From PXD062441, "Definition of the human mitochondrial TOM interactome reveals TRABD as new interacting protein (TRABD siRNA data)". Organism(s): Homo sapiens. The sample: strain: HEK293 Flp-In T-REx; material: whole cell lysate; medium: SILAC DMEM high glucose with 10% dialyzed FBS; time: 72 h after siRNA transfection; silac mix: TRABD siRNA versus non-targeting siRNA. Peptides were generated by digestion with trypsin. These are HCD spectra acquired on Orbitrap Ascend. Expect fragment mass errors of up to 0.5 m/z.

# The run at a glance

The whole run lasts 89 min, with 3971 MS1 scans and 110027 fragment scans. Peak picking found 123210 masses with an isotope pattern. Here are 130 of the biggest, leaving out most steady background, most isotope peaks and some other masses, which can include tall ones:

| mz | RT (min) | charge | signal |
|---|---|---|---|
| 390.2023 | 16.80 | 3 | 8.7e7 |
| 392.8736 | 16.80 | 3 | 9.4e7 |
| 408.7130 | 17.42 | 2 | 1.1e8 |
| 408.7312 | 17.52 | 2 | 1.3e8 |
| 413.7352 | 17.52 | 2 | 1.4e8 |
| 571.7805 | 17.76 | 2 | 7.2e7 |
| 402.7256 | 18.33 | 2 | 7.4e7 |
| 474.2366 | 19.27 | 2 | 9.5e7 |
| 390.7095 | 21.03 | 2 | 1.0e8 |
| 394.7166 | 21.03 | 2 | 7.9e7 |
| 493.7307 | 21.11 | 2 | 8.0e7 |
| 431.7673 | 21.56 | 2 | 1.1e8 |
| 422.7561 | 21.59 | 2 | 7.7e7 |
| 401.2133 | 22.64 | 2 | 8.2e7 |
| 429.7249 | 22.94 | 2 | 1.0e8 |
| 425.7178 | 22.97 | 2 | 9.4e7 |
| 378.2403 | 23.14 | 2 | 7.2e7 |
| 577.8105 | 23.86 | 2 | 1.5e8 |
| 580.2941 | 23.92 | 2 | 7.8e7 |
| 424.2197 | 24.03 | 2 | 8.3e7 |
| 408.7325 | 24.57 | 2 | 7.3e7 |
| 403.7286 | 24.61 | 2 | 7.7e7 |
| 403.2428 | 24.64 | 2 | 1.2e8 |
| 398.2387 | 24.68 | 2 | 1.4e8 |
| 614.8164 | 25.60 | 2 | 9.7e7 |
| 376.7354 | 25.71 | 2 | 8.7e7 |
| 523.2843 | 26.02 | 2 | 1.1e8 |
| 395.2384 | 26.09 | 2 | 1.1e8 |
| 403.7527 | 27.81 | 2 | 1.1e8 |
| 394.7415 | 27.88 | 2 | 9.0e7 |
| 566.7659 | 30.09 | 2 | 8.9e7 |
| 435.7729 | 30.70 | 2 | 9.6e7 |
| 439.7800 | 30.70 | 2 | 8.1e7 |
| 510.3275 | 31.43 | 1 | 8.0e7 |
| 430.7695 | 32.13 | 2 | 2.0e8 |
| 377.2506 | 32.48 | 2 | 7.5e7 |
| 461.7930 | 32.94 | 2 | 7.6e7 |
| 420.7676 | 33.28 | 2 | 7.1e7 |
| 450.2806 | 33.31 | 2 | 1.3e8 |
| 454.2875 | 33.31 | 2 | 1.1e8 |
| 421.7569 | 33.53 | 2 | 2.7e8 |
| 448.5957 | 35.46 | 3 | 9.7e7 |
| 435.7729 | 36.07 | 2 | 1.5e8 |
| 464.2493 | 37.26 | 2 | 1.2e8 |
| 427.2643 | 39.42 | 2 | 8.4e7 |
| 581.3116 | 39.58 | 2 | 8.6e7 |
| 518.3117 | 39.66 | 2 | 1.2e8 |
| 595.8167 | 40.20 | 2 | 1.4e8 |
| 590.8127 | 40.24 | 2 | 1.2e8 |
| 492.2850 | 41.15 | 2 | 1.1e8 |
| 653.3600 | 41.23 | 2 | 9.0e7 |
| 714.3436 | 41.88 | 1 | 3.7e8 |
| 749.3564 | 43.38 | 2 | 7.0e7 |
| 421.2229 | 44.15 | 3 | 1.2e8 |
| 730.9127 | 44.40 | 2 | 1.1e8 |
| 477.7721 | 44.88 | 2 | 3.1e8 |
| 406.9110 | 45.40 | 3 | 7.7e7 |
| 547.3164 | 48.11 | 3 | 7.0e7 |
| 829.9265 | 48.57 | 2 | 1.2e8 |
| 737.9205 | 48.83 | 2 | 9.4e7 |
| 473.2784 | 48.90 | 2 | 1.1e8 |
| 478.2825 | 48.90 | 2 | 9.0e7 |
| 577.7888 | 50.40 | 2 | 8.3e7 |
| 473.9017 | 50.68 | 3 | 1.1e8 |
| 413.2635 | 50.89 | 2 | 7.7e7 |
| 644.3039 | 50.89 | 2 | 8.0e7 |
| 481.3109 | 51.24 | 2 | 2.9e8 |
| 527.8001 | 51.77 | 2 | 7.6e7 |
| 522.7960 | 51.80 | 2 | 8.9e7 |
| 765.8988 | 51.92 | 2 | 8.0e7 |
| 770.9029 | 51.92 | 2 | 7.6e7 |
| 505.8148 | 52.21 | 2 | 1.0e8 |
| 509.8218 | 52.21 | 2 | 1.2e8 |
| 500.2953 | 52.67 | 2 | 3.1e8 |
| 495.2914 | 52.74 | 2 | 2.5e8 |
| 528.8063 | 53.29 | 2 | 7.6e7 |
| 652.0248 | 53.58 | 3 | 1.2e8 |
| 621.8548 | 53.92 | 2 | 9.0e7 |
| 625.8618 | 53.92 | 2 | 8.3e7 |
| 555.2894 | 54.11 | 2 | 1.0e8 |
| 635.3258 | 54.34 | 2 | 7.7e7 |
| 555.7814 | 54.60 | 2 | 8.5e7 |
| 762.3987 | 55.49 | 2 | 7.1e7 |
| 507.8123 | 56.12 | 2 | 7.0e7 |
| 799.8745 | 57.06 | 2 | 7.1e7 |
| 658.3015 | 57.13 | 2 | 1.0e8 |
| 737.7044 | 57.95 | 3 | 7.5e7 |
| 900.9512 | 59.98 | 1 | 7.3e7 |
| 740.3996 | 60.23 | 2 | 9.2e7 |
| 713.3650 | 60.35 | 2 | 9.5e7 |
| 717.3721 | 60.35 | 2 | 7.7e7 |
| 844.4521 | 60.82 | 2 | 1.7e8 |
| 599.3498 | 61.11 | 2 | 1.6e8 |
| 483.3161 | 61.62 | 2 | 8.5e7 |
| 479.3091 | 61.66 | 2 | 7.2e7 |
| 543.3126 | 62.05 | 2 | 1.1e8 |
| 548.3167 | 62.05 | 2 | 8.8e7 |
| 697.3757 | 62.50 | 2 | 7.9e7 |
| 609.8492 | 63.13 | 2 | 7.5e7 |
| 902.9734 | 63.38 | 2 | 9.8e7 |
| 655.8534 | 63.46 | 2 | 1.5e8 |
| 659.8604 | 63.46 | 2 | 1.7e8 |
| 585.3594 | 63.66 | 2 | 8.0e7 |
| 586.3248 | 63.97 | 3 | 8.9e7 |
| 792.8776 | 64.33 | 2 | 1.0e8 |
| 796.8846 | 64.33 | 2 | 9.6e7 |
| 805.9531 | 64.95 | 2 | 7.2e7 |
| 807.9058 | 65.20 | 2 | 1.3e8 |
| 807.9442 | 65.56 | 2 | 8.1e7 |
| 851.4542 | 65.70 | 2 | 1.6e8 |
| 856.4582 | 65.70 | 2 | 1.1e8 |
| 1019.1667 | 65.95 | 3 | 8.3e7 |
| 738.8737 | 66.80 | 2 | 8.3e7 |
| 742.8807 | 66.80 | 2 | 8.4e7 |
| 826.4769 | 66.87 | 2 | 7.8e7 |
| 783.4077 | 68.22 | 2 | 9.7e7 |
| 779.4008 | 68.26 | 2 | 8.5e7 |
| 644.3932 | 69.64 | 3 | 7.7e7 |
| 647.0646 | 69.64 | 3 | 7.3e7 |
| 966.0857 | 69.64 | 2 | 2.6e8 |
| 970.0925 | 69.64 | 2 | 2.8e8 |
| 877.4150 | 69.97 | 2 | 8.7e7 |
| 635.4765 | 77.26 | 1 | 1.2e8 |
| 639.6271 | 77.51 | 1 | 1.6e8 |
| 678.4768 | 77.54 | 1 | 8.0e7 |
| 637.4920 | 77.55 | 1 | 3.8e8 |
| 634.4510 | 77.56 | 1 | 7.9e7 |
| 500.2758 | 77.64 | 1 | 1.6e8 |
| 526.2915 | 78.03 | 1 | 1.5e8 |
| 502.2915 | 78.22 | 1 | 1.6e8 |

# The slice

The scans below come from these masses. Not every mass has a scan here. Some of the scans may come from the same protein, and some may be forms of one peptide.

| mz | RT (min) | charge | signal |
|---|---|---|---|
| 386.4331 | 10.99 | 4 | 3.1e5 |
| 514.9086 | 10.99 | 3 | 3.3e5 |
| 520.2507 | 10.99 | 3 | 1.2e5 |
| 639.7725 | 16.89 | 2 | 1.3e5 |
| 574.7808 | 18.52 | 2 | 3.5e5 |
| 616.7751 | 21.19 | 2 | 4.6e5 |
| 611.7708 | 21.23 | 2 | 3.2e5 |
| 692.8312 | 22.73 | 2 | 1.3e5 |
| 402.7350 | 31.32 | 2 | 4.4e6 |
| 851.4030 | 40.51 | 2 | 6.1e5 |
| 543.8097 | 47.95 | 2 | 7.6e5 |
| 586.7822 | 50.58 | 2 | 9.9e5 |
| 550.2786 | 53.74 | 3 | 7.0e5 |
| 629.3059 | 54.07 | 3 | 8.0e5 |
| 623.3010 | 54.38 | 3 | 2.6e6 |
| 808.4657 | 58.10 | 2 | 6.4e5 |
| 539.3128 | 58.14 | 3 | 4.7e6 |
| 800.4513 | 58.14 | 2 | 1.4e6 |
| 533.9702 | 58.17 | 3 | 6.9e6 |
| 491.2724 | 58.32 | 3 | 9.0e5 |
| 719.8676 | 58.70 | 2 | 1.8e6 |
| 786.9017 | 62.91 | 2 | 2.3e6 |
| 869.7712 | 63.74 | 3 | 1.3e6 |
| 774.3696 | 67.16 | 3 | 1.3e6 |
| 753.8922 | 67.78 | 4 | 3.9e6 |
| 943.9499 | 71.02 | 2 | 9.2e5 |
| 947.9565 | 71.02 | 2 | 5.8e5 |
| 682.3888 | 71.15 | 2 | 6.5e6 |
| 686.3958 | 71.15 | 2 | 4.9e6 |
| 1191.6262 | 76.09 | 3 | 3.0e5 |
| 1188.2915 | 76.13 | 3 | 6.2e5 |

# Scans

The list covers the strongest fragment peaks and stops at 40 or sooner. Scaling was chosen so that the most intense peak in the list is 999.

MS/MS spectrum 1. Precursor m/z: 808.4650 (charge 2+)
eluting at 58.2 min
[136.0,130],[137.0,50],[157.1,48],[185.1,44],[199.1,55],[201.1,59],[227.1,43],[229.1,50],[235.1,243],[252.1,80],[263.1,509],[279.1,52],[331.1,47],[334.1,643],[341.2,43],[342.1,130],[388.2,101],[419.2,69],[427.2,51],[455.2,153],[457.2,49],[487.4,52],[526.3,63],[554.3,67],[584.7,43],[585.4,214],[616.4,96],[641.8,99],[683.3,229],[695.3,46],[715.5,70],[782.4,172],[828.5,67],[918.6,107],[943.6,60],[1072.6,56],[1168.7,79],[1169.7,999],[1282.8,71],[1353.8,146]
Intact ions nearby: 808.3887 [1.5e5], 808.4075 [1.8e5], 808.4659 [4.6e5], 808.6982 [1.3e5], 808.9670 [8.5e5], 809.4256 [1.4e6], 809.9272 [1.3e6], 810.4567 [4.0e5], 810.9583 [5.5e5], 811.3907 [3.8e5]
Labelled peaks: {"y(2) +PK(+8)": 252.1, "y(3) +K(+8)": 388.2, "y(4) +V": 487.4, "y(5) +E": 616.4, "y(6) +V": 715.5, "y(7) +L": 828.5, "y(8) +D": 943.6, "y(9) +E": 1072.6, "y(10) +P": 1169.7, "y(10)(2+)": 585.4, "y(11) +L": 1282.8, "y(11)(2+)": 641.8, "y(12) +A": 1353.8, "b(2) +VY": 263.1, "b(3) +A": 334.1, "b(12)(2+)": 683.3, "b(5)-18": 526.3, "a(2)": 235.1, "a(4)": 419.2, "Y immonium": 136.0}
First choice: VYALPEDLVEVK(+8)PK(+8)
Match confidence: 99%

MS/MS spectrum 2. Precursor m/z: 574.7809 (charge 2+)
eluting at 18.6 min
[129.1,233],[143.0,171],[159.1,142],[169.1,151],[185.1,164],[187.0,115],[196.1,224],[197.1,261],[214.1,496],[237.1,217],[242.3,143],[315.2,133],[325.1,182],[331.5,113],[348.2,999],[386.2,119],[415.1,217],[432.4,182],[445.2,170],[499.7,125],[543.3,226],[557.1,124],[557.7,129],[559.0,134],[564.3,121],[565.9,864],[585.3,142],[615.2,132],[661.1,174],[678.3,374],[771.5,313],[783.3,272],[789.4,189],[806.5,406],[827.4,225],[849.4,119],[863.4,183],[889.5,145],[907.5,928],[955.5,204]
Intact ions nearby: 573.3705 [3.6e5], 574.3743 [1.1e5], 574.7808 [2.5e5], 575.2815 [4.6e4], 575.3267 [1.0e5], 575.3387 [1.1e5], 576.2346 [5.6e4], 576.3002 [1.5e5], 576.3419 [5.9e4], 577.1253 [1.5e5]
Labelled peaks: {"y(1) +R(+10)": 185.1, "y(2) +Y": 348.2, "y(4) +TD": 564.3, "y(5) +N": 678.3, "y(6) +Q": 806.5, "y(7) +T": 907.5, "b(2) +QI": 242.3, "b(5) +TQN": 585.3, "y(6)-17": 789.4, "b(7)-18": 783.3, "a(2)": 214.1, "a(3)": 315.2, "precursor-18(2+)": 565.9}
First choice: QITQNTDYR(+10)
Match confidence: 99%

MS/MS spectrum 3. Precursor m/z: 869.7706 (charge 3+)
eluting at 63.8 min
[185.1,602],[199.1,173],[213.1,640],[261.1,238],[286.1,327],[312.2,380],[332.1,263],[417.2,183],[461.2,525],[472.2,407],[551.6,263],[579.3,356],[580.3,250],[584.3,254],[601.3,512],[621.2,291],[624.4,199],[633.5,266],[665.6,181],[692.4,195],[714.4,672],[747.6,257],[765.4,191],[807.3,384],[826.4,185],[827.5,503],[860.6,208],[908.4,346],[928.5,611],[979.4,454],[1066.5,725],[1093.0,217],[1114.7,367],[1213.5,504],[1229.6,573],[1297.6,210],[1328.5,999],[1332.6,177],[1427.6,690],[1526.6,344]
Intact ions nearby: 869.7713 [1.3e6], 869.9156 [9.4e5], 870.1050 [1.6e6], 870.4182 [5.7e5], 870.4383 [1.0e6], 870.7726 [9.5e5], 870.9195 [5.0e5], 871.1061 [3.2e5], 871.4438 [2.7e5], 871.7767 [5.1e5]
Labelled peaks: {"y(1) +R(+10)": 185.1, "y(2) +T": 286.1, "y(4) +GE": 472.2, "y(5) +E": 601.3, "y(6) +L": 714.4, "y(7) +L": 827.5, "y(8) +T": 928.5, "y(9) +W": 1114.7, "y(10) +D": 1229.6, "b(2) +YP": 261.1, "b(3) +A": 332.1, "b(8)": 908.4, "b(11)(2+) +NQD": 633.5, "b(13)(2+) +ID": 747.6, "y(5)-17": 584.3, "b(11)-18(2+)": 624.4, "a(4)": 417.2}
First choice: YPALTK(+8)PENQDIDWTLLEGETR(+10)
Match confidence: 99%

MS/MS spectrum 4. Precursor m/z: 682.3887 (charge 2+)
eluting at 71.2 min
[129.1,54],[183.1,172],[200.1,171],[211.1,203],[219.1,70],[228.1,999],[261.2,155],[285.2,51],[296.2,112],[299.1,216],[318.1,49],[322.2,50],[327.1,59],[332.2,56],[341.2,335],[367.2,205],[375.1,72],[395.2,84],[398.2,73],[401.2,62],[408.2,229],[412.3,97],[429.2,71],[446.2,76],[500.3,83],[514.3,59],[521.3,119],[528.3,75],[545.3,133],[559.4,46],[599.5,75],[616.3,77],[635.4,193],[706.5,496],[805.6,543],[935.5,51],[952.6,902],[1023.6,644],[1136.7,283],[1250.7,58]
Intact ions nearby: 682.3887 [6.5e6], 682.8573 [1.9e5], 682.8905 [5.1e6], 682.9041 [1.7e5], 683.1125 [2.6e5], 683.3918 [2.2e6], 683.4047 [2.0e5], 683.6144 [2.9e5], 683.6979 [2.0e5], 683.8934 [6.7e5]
Labelled peaks: {"y(2) +NK": 261.2, "y(3) +F": 408.2, "y(4) +L": 521.3, "y(5) +N": 635.4, "y(6) +A": 706.5, "y(7) +V": 805.6, "y(8) +F": 952.6, "y(9) +A": 1023.6, "y(10) +L": 1136.7, "y(11) +N": 1250.7, "b(2) +LN": 228.1, "b(3) +L": 341.2, "b(4) +A": 412.3, "b(5) +F": 559.4, "y(1)-18": 129.1, "y(8)-17": 935.5, "b(2)-17": 211.1, "b(4)-17": 395.2, "a(2)": 200.1}
First choice: LNLAFVANLFNK
Match confidence: 99%

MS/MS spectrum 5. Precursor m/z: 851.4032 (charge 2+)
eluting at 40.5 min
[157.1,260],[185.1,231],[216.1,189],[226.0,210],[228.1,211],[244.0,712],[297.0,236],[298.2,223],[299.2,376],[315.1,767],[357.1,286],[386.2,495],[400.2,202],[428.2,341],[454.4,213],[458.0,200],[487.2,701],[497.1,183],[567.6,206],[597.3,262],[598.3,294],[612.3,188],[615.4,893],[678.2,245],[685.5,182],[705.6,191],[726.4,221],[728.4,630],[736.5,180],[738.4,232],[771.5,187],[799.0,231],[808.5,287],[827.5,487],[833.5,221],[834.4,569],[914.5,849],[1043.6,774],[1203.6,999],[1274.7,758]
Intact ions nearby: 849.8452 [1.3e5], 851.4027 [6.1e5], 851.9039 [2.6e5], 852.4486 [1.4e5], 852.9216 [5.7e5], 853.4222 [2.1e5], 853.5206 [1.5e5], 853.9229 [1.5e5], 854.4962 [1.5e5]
Labelled peaks: {"y(2) +C(cam)K(+8)": 315.1, "y(3) +A": 386.2, "y(4) +T": 487.2, "y(5) +Q": 615.4, "y(6) +I": 728.4, "y(7) +V": 827.5, "y(8) +S": 914.5, "y(8)(2+)": 458.0, "y(9) +E": 1043.6, "y(10) +C(cam)": 1203.6, "y(11) +A": 1274.7, "b(2) +AL": 185.1, "b(3) +N": 299.2, "b(4) +E": 428.2, "y(5)-18": 597.3, "y(5)-17": 598.3, "a(2)": 157.1, "a(4)": 400.2}
First choice: ALNEAC(cam)ESVIQTAC(cam)K(+8)
Match confidence: 99%

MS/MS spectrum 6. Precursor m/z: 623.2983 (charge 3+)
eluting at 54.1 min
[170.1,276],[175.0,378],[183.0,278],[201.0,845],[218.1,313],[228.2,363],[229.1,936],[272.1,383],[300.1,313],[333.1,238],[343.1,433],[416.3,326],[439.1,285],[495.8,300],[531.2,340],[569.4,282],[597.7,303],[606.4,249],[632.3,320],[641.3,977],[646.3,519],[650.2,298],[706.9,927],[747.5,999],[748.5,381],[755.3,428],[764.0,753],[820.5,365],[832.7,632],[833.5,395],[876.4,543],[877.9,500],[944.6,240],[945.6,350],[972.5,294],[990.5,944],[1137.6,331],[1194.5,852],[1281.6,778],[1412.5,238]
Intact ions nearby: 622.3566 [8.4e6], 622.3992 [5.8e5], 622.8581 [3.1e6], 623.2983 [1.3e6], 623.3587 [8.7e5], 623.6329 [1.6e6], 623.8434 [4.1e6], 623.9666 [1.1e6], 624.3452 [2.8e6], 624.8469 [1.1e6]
Labelled peaks: {"y(1) +R": 175.0, "y(3) +LK": 416.3, "y(4) +D": 531.2, "y(5) +D": 646.3, "y(6) +T": 747.5, "y(7) +E": 876.4, "y(8) +N": 990.5, "y(8)(2+)": 495.8, "y(9) +F": 1137.6, "y(9)(2+)": 569.4, "y(10) +G": 1194.5, "y(10)(2+)": 597.7, "y(11) +S": 1281.6, "y(11)(2+)": 641.3, "y(12) +M": 1412.5, "y(12)(2+)": 706.9, "y(13)(2+) +N": 764.0, "y(14)(2+) +I": 820.5, "y(15)(2+) +D": 877.9, "b(2) +ID": 229.1, "y(8)-18": 972.5, "a(2)": 201.0, "y(6) M+1": 748.5}
First choice: IDINMSGFNETDDLKR
Match confidence: 99%

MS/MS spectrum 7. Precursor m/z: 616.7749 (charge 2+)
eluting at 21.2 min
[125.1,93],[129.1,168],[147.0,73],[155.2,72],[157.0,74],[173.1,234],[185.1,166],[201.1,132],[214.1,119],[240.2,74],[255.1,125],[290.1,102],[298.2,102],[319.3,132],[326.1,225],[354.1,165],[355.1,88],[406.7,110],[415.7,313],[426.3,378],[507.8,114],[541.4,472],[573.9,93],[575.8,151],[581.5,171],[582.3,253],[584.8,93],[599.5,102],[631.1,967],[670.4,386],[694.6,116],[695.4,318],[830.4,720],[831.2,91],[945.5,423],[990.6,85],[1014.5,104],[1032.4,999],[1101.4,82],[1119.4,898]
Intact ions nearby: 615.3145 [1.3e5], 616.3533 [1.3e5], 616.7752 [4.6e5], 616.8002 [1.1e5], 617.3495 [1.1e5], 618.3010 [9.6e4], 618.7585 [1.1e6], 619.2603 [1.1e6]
Labelled peaks: {"y(1) +R(+10)": 185.1, "y(2) +I": 298.2, "y(3) +Q": 426.3, "y(4) +D": 541.4, "y(5) +E": 670.4, "y(6) +C(cam)": 830.4, "y(6)(2+)": 415.7, "y(7) +D": 945.5, "y(8) +S": 1032.4, "y(9) +S": 1119.4, "b(2) +LS": 201.1, "y(6)-18(2+)": 406.7, "y(8)-18(2+)": 507.8, "y(9)-18": 1101.4, "a(2)": 173.1}
First choice: LSSDC(cam)EDQIR(+10)
Match confidence: 99%

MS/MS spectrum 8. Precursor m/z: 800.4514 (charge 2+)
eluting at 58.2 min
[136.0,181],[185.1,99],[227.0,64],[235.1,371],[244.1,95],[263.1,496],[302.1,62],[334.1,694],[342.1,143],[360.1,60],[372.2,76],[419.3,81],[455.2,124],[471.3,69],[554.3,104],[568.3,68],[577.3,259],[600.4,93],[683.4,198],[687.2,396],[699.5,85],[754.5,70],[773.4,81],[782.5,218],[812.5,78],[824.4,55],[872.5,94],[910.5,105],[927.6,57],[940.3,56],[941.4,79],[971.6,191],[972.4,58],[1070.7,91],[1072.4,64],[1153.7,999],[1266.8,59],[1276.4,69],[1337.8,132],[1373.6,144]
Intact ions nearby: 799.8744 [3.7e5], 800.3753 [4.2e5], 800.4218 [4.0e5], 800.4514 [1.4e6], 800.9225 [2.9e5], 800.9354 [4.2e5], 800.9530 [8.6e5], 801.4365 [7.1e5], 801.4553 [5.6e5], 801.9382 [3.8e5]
Relative to scan 1, the neutral mass is about 16.03 Da lighter. Shared peaks include that scan's b(2) and b(3). Shifted by that mass: that scan's y(3) to 372.2, y(4) to 471.3, y(5) to 600.4, y(6) to 699.5, y(7) to 812.5.
Labelled peaks: {"y(2) +PK": 244.1, "y(3) +K": 372.2, "y(4) +V": 471.3, "y(5) +E": 600.4, "y(6) +V": 699.5, "y(7) +L": 812.5, "y(8) +D": 927.6, "y(10) +PE": 1153.7, "y(10)(2+)": 577.3, "y(11) +L": 1266.8, "y(12) +A": 1337.8, "b(2) +VY": 263.1, "b(3) +A": 334.1, "y(2)-17": 227.0, "y(8)-17": 910.5, "y(8)-18(2+)": 455.2, "y(10)-18(2+)": 568.3, "a(2)": 235.1, "a(4)": 419.3, "Y immonium": 136.0}
First choice: VYALPEDLVEVKPK
Match confidence: 99%

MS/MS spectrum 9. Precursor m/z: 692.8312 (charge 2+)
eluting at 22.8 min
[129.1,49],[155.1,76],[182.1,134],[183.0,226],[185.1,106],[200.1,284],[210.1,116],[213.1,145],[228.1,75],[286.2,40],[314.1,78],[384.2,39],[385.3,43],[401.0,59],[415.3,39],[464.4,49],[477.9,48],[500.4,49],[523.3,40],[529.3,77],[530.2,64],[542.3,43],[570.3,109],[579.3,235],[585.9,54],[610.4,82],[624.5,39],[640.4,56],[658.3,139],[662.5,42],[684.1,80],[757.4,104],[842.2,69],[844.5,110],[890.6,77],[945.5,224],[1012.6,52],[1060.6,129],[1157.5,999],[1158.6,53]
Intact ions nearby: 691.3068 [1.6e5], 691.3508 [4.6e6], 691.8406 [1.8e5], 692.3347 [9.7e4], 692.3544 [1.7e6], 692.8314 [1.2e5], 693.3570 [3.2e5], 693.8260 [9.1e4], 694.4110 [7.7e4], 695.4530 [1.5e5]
Labelled peaks: {"y(1) +R(+10)": 185.1, "y(4) +ETD": 530.2, "y(5) +Q": 658.3, "y(6) +V": 757.4, "y(7) +S": 844.5, "y(8) +T": 945.5, "y(9) +D": 1060.6, "y(10) +P": 1157.5, "y(10)(2+)": 579.3, "b(2) +QV": 228.1, "y(3)-17": 384.2, "y(5)-18": 640.4, "y(8)-18(2+)": 464.4, "y(10)-18(2+)": 570.3, "b(2)-18": 210.1, "b(5)-18": 523.3, "b(6)-18": 610.4, "a(2)": 200.1, "precursor-18(2+)": 684.1, "y(10) M+1": 1158.6}
First choice: QVPDTSVQETDR(+10)
Match confidence: 99%

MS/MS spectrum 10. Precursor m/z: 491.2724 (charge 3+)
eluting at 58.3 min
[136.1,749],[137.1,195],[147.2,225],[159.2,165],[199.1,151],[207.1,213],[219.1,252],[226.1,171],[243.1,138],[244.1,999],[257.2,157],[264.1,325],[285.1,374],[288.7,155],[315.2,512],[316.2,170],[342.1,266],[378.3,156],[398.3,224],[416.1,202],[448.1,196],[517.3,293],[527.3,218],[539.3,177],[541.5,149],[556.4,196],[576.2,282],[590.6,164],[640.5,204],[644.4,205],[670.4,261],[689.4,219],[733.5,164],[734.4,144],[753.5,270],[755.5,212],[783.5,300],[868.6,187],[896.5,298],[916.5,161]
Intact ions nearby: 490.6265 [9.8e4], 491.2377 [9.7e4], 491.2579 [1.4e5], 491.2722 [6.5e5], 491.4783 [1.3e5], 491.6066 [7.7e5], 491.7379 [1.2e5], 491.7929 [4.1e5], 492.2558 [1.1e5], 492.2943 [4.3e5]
Labelled peaks: {"y(1) +K": 147.2, "y(2) +P": 244.1, "y(3) +A": 315.2, "y(5) +QI": 556.4, "y(6) +N": 670.4, "y(7) +L": 783.5, "y(8) +L": 896.5, "y(9)(2+) +H": 517.3, "b(4)": 576.2, "b(4)(2+)": 288.7, "b(5) +L": 689.4, "b(7) +LN": 916.5, "y(5)-17": 539.3, "a(2)": 264.1, "Y immonium": 136.1}
First choice: (cam)-AYFHLLNQIAPK
Match confidence: 70%
Alternative assignments: none of these (30%)

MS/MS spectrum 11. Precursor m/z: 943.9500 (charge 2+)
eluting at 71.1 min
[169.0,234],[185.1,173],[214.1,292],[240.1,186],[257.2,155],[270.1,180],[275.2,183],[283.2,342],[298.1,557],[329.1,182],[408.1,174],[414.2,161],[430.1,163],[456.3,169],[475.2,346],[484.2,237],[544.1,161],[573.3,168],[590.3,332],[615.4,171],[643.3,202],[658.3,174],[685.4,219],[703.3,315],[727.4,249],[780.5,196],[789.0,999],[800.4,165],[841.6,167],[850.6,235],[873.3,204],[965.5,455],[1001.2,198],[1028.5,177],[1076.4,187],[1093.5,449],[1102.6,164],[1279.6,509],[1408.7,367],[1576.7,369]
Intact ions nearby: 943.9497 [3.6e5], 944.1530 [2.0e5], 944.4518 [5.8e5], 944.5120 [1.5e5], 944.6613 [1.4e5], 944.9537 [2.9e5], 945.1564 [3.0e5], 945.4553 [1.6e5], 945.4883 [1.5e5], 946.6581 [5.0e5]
Labelled peaks: {"y(2) +QK": 275.2, "y(4) +SL": 475.2, "y(5) +D": 590.3, "y(6) +L": 703.3, "y(7) +F": 850.6, "y(8) +D": 965.5, "y(9) +Q": 1093.5, "y(10) +W": 1279.6, "y(11) +E": 1408.7, "y(13) +PA": 1576.7, "y(13)(2+)": 789.0, "b(3) +FYP": 408.1, "y(2)-18": 257.2, "y(5)-17": 573.3, "y(6)-18": 685.4, "y(9)-17": 1076.4, "a(2)": 283.2}
First choice: FYPAEWQDFLDSLQK
Match confidence: 99%

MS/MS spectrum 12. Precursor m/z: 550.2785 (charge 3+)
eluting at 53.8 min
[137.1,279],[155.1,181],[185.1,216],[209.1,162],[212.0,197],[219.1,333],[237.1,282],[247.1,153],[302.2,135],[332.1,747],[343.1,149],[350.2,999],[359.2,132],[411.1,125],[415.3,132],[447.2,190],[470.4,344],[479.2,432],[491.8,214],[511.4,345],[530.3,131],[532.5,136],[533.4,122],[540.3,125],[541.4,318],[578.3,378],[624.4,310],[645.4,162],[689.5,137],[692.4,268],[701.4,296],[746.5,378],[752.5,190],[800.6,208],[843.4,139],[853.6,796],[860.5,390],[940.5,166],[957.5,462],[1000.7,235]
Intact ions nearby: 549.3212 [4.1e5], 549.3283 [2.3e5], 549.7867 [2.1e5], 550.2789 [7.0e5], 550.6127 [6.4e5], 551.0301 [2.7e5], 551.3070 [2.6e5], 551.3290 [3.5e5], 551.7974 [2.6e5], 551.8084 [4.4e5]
Labelled peaks: {"y(1) +K(+8)": 155.1, "y(2) +F": 302.2, "y(3) +L": 415.3, "y(4) +D": 530.3, "y(5) +D": 645.4, "y(6) +T": 746.5, "y(7) +N": 860.5, "y(8) +P": 957.5, "y(8)(2+)": 479.2, "b(2) +HV": 237.1, "b(3) +I": 350.2, "b(4) +P": 447.2, "b(5) +M": 578.3, "b(6) +N": 692.4, "y(1)-18": 137.1, "y(7)-17": 843.4, "y(8)-18(2+)": 470.4, "b(2)-18": 219.1, "a(2)": 209.1}
First choice: HVIPMNPNTDDLFK(+8)
Match confidence: 99%

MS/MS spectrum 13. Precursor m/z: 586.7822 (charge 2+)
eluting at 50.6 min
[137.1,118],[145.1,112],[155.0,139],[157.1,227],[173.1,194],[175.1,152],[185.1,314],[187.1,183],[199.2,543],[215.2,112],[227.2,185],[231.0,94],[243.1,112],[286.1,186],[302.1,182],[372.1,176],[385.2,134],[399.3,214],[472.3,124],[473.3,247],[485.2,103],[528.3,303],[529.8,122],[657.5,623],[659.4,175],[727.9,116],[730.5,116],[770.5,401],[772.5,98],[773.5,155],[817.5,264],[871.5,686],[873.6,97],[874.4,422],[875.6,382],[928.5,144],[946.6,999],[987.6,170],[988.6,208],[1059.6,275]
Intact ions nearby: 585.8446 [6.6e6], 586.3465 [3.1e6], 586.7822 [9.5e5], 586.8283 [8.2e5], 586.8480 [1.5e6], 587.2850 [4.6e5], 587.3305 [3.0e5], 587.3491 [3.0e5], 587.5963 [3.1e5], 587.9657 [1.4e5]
Labelled peaks: {"y(2) +MK(+8)": 286.1, "y(3) +L": 399.3, "y(4) +E": 528.3, "y(5) +E": 657.5, "y(6) +L": 770.5, "y(7) +T": 871.5, "b(2) +DG": 173.1, "b(3) +E": 302.1, "y(1)-18": 137.1, "b(2)-18": 155.0, "b(4)-18": 385.2, "a(2)": 145.1}
First choice: DGETLEELMK(+8)
Match confidence: 99%

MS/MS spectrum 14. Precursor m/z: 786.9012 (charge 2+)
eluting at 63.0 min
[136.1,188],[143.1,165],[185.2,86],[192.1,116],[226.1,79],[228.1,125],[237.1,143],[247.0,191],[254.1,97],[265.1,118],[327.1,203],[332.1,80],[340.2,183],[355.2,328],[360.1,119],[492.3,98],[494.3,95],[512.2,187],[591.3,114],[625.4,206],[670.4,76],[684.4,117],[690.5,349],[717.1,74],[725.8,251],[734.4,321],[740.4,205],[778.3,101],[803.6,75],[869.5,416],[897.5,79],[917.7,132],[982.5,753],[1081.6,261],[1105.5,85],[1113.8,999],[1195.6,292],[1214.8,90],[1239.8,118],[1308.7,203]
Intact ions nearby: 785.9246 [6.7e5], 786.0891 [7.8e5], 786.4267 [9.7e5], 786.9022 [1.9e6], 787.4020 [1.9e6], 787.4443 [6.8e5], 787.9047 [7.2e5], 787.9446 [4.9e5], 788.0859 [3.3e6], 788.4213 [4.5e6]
Labelled peaks: {"y(3) +GQK(+8)": 340.2, "y(5) +GD": 512.2, "y(6) +L": 625.4, "y(7) +D": 740.4, "y(8) +E": 869.5, "y(9) +L": 982.5, "y(10) +V": 1081.6, "y(11) +N": 1195.6, "y(12) +L": 1308.7, "b(2) +YT": 265.1, "b(4) +LN": 492.3, "b(5) +V": 591.3, "y(5)-18": 494.3, "b(2)-18": 247.0, "b(3)-18": 360.1, "a(2)": 237.1}
First choice: YTLNVLEDLGDGQK(+8)
Match confidence: 99%

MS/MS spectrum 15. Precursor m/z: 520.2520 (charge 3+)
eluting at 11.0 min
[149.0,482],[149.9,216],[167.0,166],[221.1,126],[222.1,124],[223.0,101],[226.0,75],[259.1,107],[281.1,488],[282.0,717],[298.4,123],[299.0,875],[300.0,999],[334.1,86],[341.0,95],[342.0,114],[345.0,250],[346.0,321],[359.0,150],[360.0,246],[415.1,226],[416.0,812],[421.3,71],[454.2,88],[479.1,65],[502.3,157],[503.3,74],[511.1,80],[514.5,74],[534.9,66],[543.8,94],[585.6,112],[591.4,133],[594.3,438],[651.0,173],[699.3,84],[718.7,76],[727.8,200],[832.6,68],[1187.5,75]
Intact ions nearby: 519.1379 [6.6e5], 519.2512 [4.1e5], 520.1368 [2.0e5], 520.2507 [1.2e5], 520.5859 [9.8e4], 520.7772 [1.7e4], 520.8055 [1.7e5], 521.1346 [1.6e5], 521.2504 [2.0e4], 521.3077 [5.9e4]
Labelled peaks: {"y(2) +AK(+8)": 226.0, "y(4) +NN": 454.2, "y(5) +H": 591.4, "y(7)(3+) +DK(+8)": 282.0, "y(8)(2+) +D": 479.1, "y(9)(2+) +E": 543.8, "y(10) +T": 1187.5, "y(10)(2+)": 594.3, "y(11)(2+) +L": 651.0, "b(3) +SGN": 259.1, "b(7)(2+)": 359.0, "b(8) +D": 832.6, "y(9)-18(2+)": 534.9, "precursor-18(3+)": 514.5}
First choice: SGNLTEDDK(+8)HNNAK(+8)
Match confidence: 99%

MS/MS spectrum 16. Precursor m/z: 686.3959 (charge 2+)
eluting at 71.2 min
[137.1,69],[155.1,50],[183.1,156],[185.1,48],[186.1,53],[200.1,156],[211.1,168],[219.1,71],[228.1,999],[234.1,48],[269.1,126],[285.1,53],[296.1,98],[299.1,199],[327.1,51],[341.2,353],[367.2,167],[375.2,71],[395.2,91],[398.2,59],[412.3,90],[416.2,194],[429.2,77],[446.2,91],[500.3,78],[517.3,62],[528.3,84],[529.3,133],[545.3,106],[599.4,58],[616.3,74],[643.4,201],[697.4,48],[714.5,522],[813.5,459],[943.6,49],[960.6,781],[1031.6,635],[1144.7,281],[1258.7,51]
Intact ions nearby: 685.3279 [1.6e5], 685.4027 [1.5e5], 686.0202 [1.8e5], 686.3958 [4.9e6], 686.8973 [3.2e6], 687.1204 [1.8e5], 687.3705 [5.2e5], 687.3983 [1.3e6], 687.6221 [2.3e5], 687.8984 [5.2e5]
Relative to scan 4, this peptide measures about 8.01 Da heavier. Recurring here: that scan's b(2), b(3) and b(4). Moved by the same mass: scan 4's y(2) to 269.1, y(3) to 416.2, y(4) to 529.3, y(5) to 643.4, y(6) to 714.5.
Labelled peaks: {"y(1) +K(+8)": 155.1, "y(2) +N": 269.1, "y(3) +F": 416.2, "y(4) +L": 529.3, "y(5) +N": 643.4, "y(6) +A": 714.5, "y(7) +V": 813.5, "y(8) +F": 960.6, "y(9) +A": 1031.6, "y(10) +L": 1144.7, "y(11) +N": 1258.7, "b(2) +LN": 228.1, "b(3) +L": 341.2, "b(4) +A": 412.3, "y(1)-18": 137.1, "y(3)-18": 398.2, "y(6)-17": 697.4, "y(8)-17": 943.6, "b(2)-17": 211.1, "b(4)-17": 395.2, "a(2)": 200.1}
First choice: LNLAFVANLFNK(+8)
Match confidence: 99%

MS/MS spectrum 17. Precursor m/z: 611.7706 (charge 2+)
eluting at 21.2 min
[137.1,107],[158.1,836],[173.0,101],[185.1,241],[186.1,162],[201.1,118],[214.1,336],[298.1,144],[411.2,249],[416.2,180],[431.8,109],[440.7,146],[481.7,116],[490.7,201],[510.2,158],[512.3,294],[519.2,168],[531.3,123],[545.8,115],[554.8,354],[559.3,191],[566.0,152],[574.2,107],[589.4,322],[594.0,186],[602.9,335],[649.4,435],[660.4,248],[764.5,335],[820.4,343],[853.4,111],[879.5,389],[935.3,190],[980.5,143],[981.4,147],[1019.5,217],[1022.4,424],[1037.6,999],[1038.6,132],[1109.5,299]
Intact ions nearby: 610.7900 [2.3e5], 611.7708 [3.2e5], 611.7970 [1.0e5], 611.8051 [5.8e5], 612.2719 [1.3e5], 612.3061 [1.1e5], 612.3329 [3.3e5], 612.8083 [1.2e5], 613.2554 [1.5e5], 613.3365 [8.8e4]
Against scan 7, the neutral mass is about 10.01 Da lighter. The peaks in common include scan 7's b(2). Shifted by that mass, divided by the ion's charge: scan 7's y(3) to 416.2, y(4) to 531.3, y(5) to 660.4, y(6) to 820.4, y(6)(2+) to 411.2.
Labelled peaks: {"y(3) +QIR": 416.2, "y(4) +D": 531.3, "y(5) +E": 660.4, "y(6) +C(cam)": 820.4, "y(6)(2+)": 411.2, "y(8) +SD": 1022.4, "y(9) +S": 1109.5, "b(2) +LS": 201.1, "y(1)-17": 158.1, "a(2)": 173.0, "b(8) or y(7)": 935.3, "precursor-18(2+)": 602.9}
First choice: LSSDC(cam)EDQIR
Match confidence: 99%

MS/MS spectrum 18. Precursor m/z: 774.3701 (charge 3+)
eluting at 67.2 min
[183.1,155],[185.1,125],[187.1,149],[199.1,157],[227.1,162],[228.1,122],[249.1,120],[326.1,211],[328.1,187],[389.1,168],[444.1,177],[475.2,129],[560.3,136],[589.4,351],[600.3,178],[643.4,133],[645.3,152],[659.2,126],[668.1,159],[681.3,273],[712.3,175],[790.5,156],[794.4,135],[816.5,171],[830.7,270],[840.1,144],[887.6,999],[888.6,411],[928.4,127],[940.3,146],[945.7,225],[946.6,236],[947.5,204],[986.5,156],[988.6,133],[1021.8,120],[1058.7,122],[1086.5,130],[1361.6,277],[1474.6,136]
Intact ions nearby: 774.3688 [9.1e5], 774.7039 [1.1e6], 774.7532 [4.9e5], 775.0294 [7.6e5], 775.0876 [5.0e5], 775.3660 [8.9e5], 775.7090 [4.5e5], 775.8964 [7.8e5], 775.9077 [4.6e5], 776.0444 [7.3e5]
Labelled peaks: {"y(5)": 681.3, "y(6) +L": 794.4, "y(8) +YE": 1086.5, "y(10) +C(cam)D": 1361.6, "y(11) +I": 1474.6, "y(13)(2+) +GF": 840.1, "y(15)(2+) +SN": 940.3, "b(3) +VDL": 328.1, "b(6) +NSN": 643.4, "y(16)-18(2+)": 988.6, "a(2)": 187.1}
First choice: VDLNSNGFIC(cam)DYELHELFK(+8)
Match confidence: 90%

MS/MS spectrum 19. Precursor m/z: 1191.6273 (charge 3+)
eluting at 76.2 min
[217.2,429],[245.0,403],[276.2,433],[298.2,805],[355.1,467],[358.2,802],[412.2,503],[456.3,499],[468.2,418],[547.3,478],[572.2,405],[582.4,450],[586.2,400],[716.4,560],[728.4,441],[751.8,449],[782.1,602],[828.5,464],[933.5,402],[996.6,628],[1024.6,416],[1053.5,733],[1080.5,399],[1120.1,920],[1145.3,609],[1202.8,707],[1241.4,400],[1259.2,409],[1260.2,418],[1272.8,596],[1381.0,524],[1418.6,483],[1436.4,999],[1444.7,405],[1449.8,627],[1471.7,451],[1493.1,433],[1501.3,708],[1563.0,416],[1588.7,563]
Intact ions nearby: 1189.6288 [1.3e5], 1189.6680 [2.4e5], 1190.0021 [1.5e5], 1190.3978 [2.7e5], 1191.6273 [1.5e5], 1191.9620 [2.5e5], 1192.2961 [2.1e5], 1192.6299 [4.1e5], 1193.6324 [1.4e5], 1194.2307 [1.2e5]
Labelled peaks: {"y(2) +LR(+10)": 298.2, "y(9)": 996.6, "y(13)": 1449.8, "y(14) +I": 1563.0, "y(14)(2+)": 782.1, "y(20)(2+)": 1053.5, "y(23)(2+) +NLA": 1202.8, "y(24)(2+) +L": 1259.2, "y(26)(2+) +EN": 1381.0, "y(27)(2+) +Q": 1444.7, "y(28)(2+) +I": 1501.3, "b(5)": 572.2}
First choice: LTPFIIQENLNLALNSASAIGC(cam)HVVNIGAEDLR(+10)
Match confidence: 90%

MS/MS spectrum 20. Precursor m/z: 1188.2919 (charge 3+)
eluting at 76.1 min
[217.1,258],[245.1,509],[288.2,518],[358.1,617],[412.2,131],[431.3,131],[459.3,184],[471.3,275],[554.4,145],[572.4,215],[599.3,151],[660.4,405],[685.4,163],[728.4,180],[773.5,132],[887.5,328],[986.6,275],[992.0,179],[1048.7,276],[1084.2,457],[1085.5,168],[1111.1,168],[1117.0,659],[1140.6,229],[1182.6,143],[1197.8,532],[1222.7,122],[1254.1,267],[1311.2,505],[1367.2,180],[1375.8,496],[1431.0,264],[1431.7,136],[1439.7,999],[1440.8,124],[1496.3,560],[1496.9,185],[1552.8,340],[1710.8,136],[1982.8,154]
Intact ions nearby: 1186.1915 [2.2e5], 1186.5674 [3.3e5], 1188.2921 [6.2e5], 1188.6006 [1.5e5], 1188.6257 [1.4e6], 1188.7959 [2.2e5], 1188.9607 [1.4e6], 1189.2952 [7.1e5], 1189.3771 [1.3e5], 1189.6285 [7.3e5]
Compared with scan 19, this peptide measures about 10.01 Da lighter. The peaks in common include that scan's b(5). Shifted by that mass, divided by the ion's charge: scan 19's y(2) to 288.2, y(9) to 986.6, y(13) to 1439.7, y(14) to 1552.8, y(20)(2+) to 1048.7.
Labelled peaks: {"y(2) +LR": 288.2, "y(6)": 660.4, "y(7) +I": 773.5, "y(8) +N": 887.5, "y(9) +V": 986.6, "y(10) +V": 1085.5, "y(11) +H": 1222.7, "y(13) +GC(cam)": 1439.7, "y(14) +I": 1552.8, "y(16) +SA": 1710.8, "y(19)(2+) +NSA": 992.0, "y(20)(2+) +L": 1048.7, "y(21)(2+) +A": 1084.2, "y(22)(2+) +L": 1140.6, "y(23)(2+) +N": 1197.8, "y(24)(2+) +L": 1254.1, "y(25)(2+) +N": 1311.2, "y(26)(2+) +E": 1375.8, "y(28)(2+) +IQ": 1496.3, "y(31)(3+) +PFI": 1117.0, "b(4)": 459.3, "b(5) +I": 572.4, "b(6) +I": 685.4, "y(27)-18(2+)": 1431.0, "y(31)-18(3+)": 1111.1, "b(5)-18": 554.4, "a(4)": 431.3, "y(26)-17(2+) or y(26)-18(2+)": 1367.2, "precursor-18(3+)": 1182.6, "y(13) M+1": 1440.8}
First choice: LTPFIIQENLNLALNSASAIGC(cam)HVVNIGAEDLR
Match confidence: 99%

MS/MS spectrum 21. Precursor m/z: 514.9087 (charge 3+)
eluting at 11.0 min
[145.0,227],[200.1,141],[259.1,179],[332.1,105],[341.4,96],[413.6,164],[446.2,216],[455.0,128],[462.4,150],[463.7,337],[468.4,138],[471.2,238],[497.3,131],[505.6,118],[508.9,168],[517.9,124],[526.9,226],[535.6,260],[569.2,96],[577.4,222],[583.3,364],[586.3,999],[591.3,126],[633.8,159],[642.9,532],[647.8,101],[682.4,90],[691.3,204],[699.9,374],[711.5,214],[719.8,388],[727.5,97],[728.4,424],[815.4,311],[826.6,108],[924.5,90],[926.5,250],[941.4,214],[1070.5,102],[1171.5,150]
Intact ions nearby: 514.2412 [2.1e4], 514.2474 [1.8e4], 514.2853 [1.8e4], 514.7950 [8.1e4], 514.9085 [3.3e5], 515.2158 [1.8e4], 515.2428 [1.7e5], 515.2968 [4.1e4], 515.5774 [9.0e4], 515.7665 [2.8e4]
Relative to scan 15, the neutral mass is about 16.03 Da lighter. Recurring here: that scan's b(3). Moved by the same mass, divided by the ion's charge: scan 15's y(8)(2+) to 471.2, y(9)(2+) to 535.6, y(10) to 1171.5, y(10)(2+) to 586.3, y(11)(2+) to 642.9.
Labelled peaks: {"y(3) +NAK": 332.1, "y(4) +N": 446.2, "y(5) +H": 583.3, "y(6) +K": 711.5, "y(7)(2+) +D": 413.6, "y(8) +D": 941.4, "y(8)(2+)": 471.2, "y(9) +E": 1070.5, "y(9)(2+)": 535.6, "y(10) +T": 1171.5, "y(10)(2+)": 586.3, "y(11)(2+) +L": 642.9, "y(12)(2+) +N": 699.9, "y(13)(2+) +G": 728.4, "b(2) +SG": 145.0, "b(3) +N": 259.1, "y(2)-18": 200.1, "y(8)-18(2+)": 462.4, "y(9)-18(2+)": 526.9, "y(10)-18(2+)": 577.4, "y(11)-18(2+)": 633.8, "y(13)-18(2+) or y(13)-17(2+)": 719.8, "precursor-18(3+)": 508.9}
First choice: SGNLTEDDKHNNAK
Match confidence: 99%

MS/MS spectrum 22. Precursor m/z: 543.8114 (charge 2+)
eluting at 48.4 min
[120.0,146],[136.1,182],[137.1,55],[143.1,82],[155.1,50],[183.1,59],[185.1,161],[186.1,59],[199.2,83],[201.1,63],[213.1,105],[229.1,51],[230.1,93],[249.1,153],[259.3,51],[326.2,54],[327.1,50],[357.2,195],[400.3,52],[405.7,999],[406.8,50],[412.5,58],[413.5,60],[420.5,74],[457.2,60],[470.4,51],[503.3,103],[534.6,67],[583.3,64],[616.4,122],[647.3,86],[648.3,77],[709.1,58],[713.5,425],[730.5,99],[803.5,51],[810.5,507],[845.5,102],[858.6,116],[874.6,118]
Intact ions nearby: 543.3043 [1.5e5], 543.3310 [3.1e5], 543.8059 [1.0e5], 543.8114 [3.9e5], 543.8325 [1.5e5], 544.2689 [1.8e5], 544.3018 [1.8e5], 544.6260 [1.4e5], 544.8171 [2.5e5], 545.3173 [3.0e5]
Labelled peaks: {"y(1) +R(+10)": 185.1, "y(4) +TIA": 470.4, "y(5) +L": 583.3, "y(6) +F": 730.5, "y(7) +Q": 858.6, "b(2) +VE": 229.1, "b(3) +Q": 357.2, "y(6)-17": 713.5, "a(2)": 201.1, "a(7)": 803.5, "a(8)": 874.6, "F immonium": 120.0}
First choice: VEQFLTIAR(+10)
Match confidence: 99%

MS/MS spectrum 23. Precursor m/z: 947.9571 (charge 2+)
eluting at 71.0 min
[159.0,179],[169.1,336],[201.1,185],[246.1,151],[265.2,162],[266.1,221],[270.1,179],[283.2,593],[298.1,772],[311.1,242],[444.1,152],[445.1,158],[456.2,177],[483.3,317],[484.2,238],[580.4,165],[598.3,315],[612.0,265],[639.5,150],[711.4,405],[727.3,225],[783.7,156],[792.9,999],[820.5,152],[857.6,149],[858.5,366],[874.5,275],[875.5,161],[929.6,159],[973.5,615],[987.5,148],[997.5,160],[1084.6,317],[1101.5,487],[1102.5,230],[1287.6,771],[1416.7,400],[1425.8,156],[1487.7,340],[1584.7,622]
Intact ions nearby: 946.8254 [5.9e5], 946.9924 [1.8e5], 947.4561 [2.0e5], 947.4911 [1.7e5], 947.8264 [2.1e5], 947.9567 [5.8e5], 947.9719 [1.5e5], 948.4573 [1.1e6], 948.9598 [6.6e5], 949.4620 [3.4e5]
Compared with scan 11, the neutral mass is about 8.01 Da heavier. Moved by the same mass: scan 11's y(4) to 483.3, y(5) to 598.3, y(6) to 711.4, y(7) to 858.5, y(8) to 973.5.
Labelled peaks: {"y(4)": 483.3, "y(5) +D": 598.3, "y(6) +L": 711.4, "y(7) +F": 858.5, "y(8) +D": 973.5, "y(9) +Q": 1101.5, "y(10) +W": 1287.6, "y(11) +E": 1416.7, "y(12) +A": 1487.7, "y(13) +P": 1584.7, "y(13)(2+)": 792.9, "y(14)(2+) +Y": 874.5, "b(2) +FY": 311.1, "y(2)-18": 265.2, "y(2)-17": 266.1, "y(2) or a(2)": 283.2, "a(5) or y(5)-18": 580.4, "W immonium": 159.0, "y(9) M+1": 1102.5}
First choice: FYPAEWQDFLDSLQK(+8)
Match confidence: 99%

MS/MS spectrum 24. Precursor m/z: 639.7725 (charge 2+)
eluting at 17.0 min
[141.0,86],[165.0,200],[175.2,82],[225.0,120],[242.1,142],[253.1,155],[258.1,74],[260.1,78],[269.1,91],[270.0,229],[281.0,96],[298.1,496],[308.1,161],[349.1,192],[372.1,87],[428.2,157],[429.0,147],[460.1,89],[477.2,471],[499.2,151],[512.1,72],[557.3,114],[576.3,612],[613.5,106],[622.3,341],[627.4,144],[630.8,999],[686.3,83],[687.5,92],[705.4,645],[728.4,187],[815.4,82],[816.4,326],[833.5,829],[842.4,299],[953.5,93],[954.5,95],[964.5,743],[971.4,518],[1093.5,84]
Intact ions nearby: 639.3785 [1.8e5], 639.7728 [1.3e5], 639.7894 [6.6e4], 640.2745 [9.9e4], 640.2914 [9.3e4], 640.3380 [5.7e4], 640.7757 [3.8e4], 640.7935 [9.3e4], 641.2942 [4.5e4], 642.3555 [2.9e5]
Labelled peaks: {"y(2) +GR(+10)": 242.1, "y(4) +GE": 428.2, "y(5) +A": 499.2, "y(6) +Q": 627.4, "y(7) +T": 728.4, "y(8) +N": 842.4, "y(9) +E": 971.4, "b(2) +FC(cam)": 308.1, "y(2)-17": 225.0, "y(9)-18": 953.5, "y(9)-17": 954.5, "y(9)-18(2+)": 477.2, "y(10)-18(2+)": 557.3, "precursor-18(2+)": 630.8}
First choice: FC(cam)ENTQAGEGR(+10)
Match confidence: 99%

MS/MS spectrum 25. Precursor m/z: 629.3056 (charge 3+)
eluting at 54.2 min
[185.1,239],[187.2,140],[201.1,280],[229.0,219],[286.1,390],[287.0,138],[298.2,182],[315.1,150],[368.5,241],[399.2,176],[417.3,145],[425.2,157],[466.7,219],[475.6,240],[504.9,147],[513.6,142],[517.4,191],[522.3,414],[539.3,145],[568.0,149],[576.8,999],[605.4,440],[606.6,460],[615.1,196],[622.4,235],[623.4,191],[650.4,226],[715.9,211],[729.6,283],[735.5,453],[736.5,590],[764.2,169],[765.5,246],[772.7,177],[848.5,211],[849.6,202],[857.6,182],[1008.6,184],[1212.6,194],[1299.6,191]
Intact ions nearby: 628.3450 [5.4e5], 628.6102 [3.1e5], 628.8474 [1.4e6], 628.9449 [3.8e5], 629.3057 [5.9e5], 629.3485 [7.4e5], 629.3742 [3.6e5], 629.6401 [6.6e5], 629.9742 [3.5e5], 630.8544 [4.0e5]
Against scan 6, the neutral mass is about 18.02 Da heavier. Recurring here: scan 6's b(2). Shifted by that mass, divided by the ion's charge: that scan's y(6) to 765.5, y(8) to 1008.6, y(8)(2+) to 504.9, y(10) to 1212.6, y(10)(2+) to 606.6.
Labelled peaks: {"y(1) +R(+10)": 185.1, "y(6)": 765.5, "y(8) +NE": 1008.6, "y(8)(2+)": 504.9, "y(10) +GF": 1212.6, "y(10)(2+)": 606.6, "y(11) +S": 1299.6, "y(11)(2+)": 650.4, "y(12)(2+) +M": 715.9, "y(13)(2+) +N": 772.7, "b(2) +ID": 229.0, "y(3)-17": 417.3, "a(2)": 201.1}
First choice: IDINMSGFNETDDLK(+8)R(+10)
Match confidence: 99%

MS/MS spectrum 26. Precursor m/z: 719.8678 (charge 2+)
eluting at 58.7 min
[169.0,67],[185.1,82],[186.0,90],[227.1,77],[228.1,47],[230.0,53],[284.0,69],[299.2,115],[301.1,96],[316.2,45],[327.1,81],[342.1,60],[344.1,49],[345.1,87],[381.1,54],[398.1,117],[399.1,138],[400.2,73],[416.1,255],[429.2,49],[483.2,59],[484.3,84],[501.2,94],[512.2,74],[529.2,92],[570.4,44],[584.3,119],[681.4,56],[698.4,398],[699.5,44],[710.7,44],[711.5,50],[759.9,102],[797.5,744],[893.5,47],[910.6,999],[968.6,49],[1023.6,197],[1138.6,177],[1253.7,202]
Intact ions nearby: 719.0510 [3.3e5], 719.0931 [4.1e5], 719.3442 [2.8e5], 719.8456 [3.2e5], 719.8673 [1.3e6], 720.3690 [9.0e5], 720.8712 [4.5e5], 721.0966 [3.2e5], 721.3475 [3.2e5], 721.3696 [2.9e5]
Labelled peaks: {"y(1) +R(+10)": 185.1, "y(2) +N": 299.2, "y(4) +WV": 584.3, "y(5) +N": 698.4, "y(6) +V": 797.5, "y(7) +I": 910.6, "y(8) +I": 1023.6, "y(9) +D": 1138.6, "y(10) +D": 1253.7, "b(2) +AN": 186.0, "b(3) +D": 301.1, "b(4) +D": 416.1, "b(5) +I": 529.2, "y(5)-17": 681.4, "y(7)-17": 893.5, "b(2)-17": 169.0, "b(3)-17": 284.0, "b(4)-17": 399.1, "b(5)-17": 512.2, "a(5)": 501.2, "b(4)-18 or y(3)": 398.1, "y(5) M+1": 699.5}
First choice: ANDDIIVNWVNR(+10)
Match confidence: 99%

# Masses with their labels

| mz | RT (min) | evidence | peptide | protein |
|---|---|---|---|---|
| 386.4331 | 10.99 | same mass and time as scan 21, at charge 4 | SGNLTEDDKHNNAK | PLS3 |
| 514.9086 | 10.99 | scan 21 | SGNLTEDDKHNNAK | PLS3 |
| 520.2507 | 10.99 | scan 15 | SGNLTEDDK(+8)HNNAK(+8) | PLS3 |
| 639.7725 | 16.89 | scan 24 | FC(cam)ENTQAGEGR(+10) | GLG1 |
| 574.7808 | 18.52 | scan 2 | QITQNTDYR(+10) | GLG1 |
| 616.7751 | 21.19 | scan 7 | LSSDC(cam)EDQIR(+10) | GLG1 |
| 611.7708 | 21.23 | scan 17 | LSSDC(cam)EDQIR | GLG1 |
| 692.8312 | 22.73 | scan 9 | QVPDTSVQETDR(+10) | EMC4 |
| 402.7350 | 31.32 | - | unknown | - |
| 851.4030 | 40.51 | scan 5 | ALNEAC(cam)ESVIQTAC(cam)K(+8) | GLG1 |
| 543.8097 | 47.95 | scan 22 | VEQFLTIAR(+10) | DIDO1 |
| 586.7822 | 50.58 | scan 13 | DGETLEELMK(+8) | PLS3 |
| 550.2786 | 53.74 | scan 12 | HVIPMNPNTDDLFK(+8) | PLS3 |
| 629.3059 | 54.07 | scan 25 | IDINMSGFNETDDLK(+8)R(+10) | PLS3 |
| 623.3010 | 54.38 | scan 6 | IDINMSGFNETDDLKR | PLS3 |
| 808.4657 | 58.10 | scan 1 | VYALPEDLVEVK(+8)PK(+8) | PLS3 |
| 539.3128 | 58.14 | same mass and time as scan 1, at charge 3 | VYALPEDLVEVK(+8)PK(+8) | PLS3 |
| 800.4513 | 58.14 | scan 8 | VYALPEDLVEVKPK | PLS3 |
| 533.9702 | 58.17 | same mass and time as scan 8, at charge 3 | VYALPEDLVEVKPK | PLS3 |
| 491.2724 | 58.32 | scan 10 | (cam)-AYFHLLNQIAPK (uncertain) | PLS3 (or a close relative), if the peptide is right |
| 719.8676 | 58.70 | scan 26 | ANDDIIVNWVNR(+10) | PLS3 |
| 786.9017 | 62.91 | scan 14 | YTLNVLEDLGDGQK(+8) | PLS3 |
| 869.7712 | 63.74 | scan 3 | YPALTK(+8)PENQDIDWTLLEGETR(+10) | PLS3 |
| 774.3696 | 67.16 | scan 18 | VDLNSNGFIC(cam)DYELHELFK(+8) | PLS3 |
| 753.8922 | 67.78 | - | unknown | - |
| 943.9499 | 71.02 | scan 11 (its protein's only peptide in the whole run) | FYPAEWQDFLDSLQK | NOP16 (rests on one peptide) |
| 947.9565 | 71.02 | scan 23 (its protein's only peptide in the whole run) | FYPAEWQDFLDSLQK(+8) | NOP16 (rests on one peptide) |
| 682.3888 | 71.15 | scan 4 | LNLAFVANLFNK | PLS3 |
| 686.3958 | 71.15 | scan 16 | LNLAFVANLFNK(+8) | PLS3 |
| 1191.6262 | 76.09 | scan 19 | LTPFIIQENLNLALNSASAIGC(cam)HVVNIGAEDLR(+10) | PLS3 |
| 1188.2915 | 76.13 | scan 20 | LTPFIIQENLNLALNSASAIGC(cam)HVVNIGAEDLR | PLS3 |

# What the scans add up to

- Scans 1, 3, 4, 6, 8, 12, 13, 14, 15, 16, 18, 19, 20, 21, 25 and 26: 11 peptides of Plastin-3 (PLS3, P13797). These scans cover residues 24-42, 145-158, 188-220, 257-266, 321-336, 365-398, 505-530, 574-587 and 600-613 of its 630 residues. Scan 10 may belong here too.
- Scans 2, 5, 7, 17 and 24: 4 peptides of Golgi apparatus protein 1 (GLG1, Q92896). These scans cover residues 323-333, 502-516, 925-933 and 980-989 of its 1179 residues.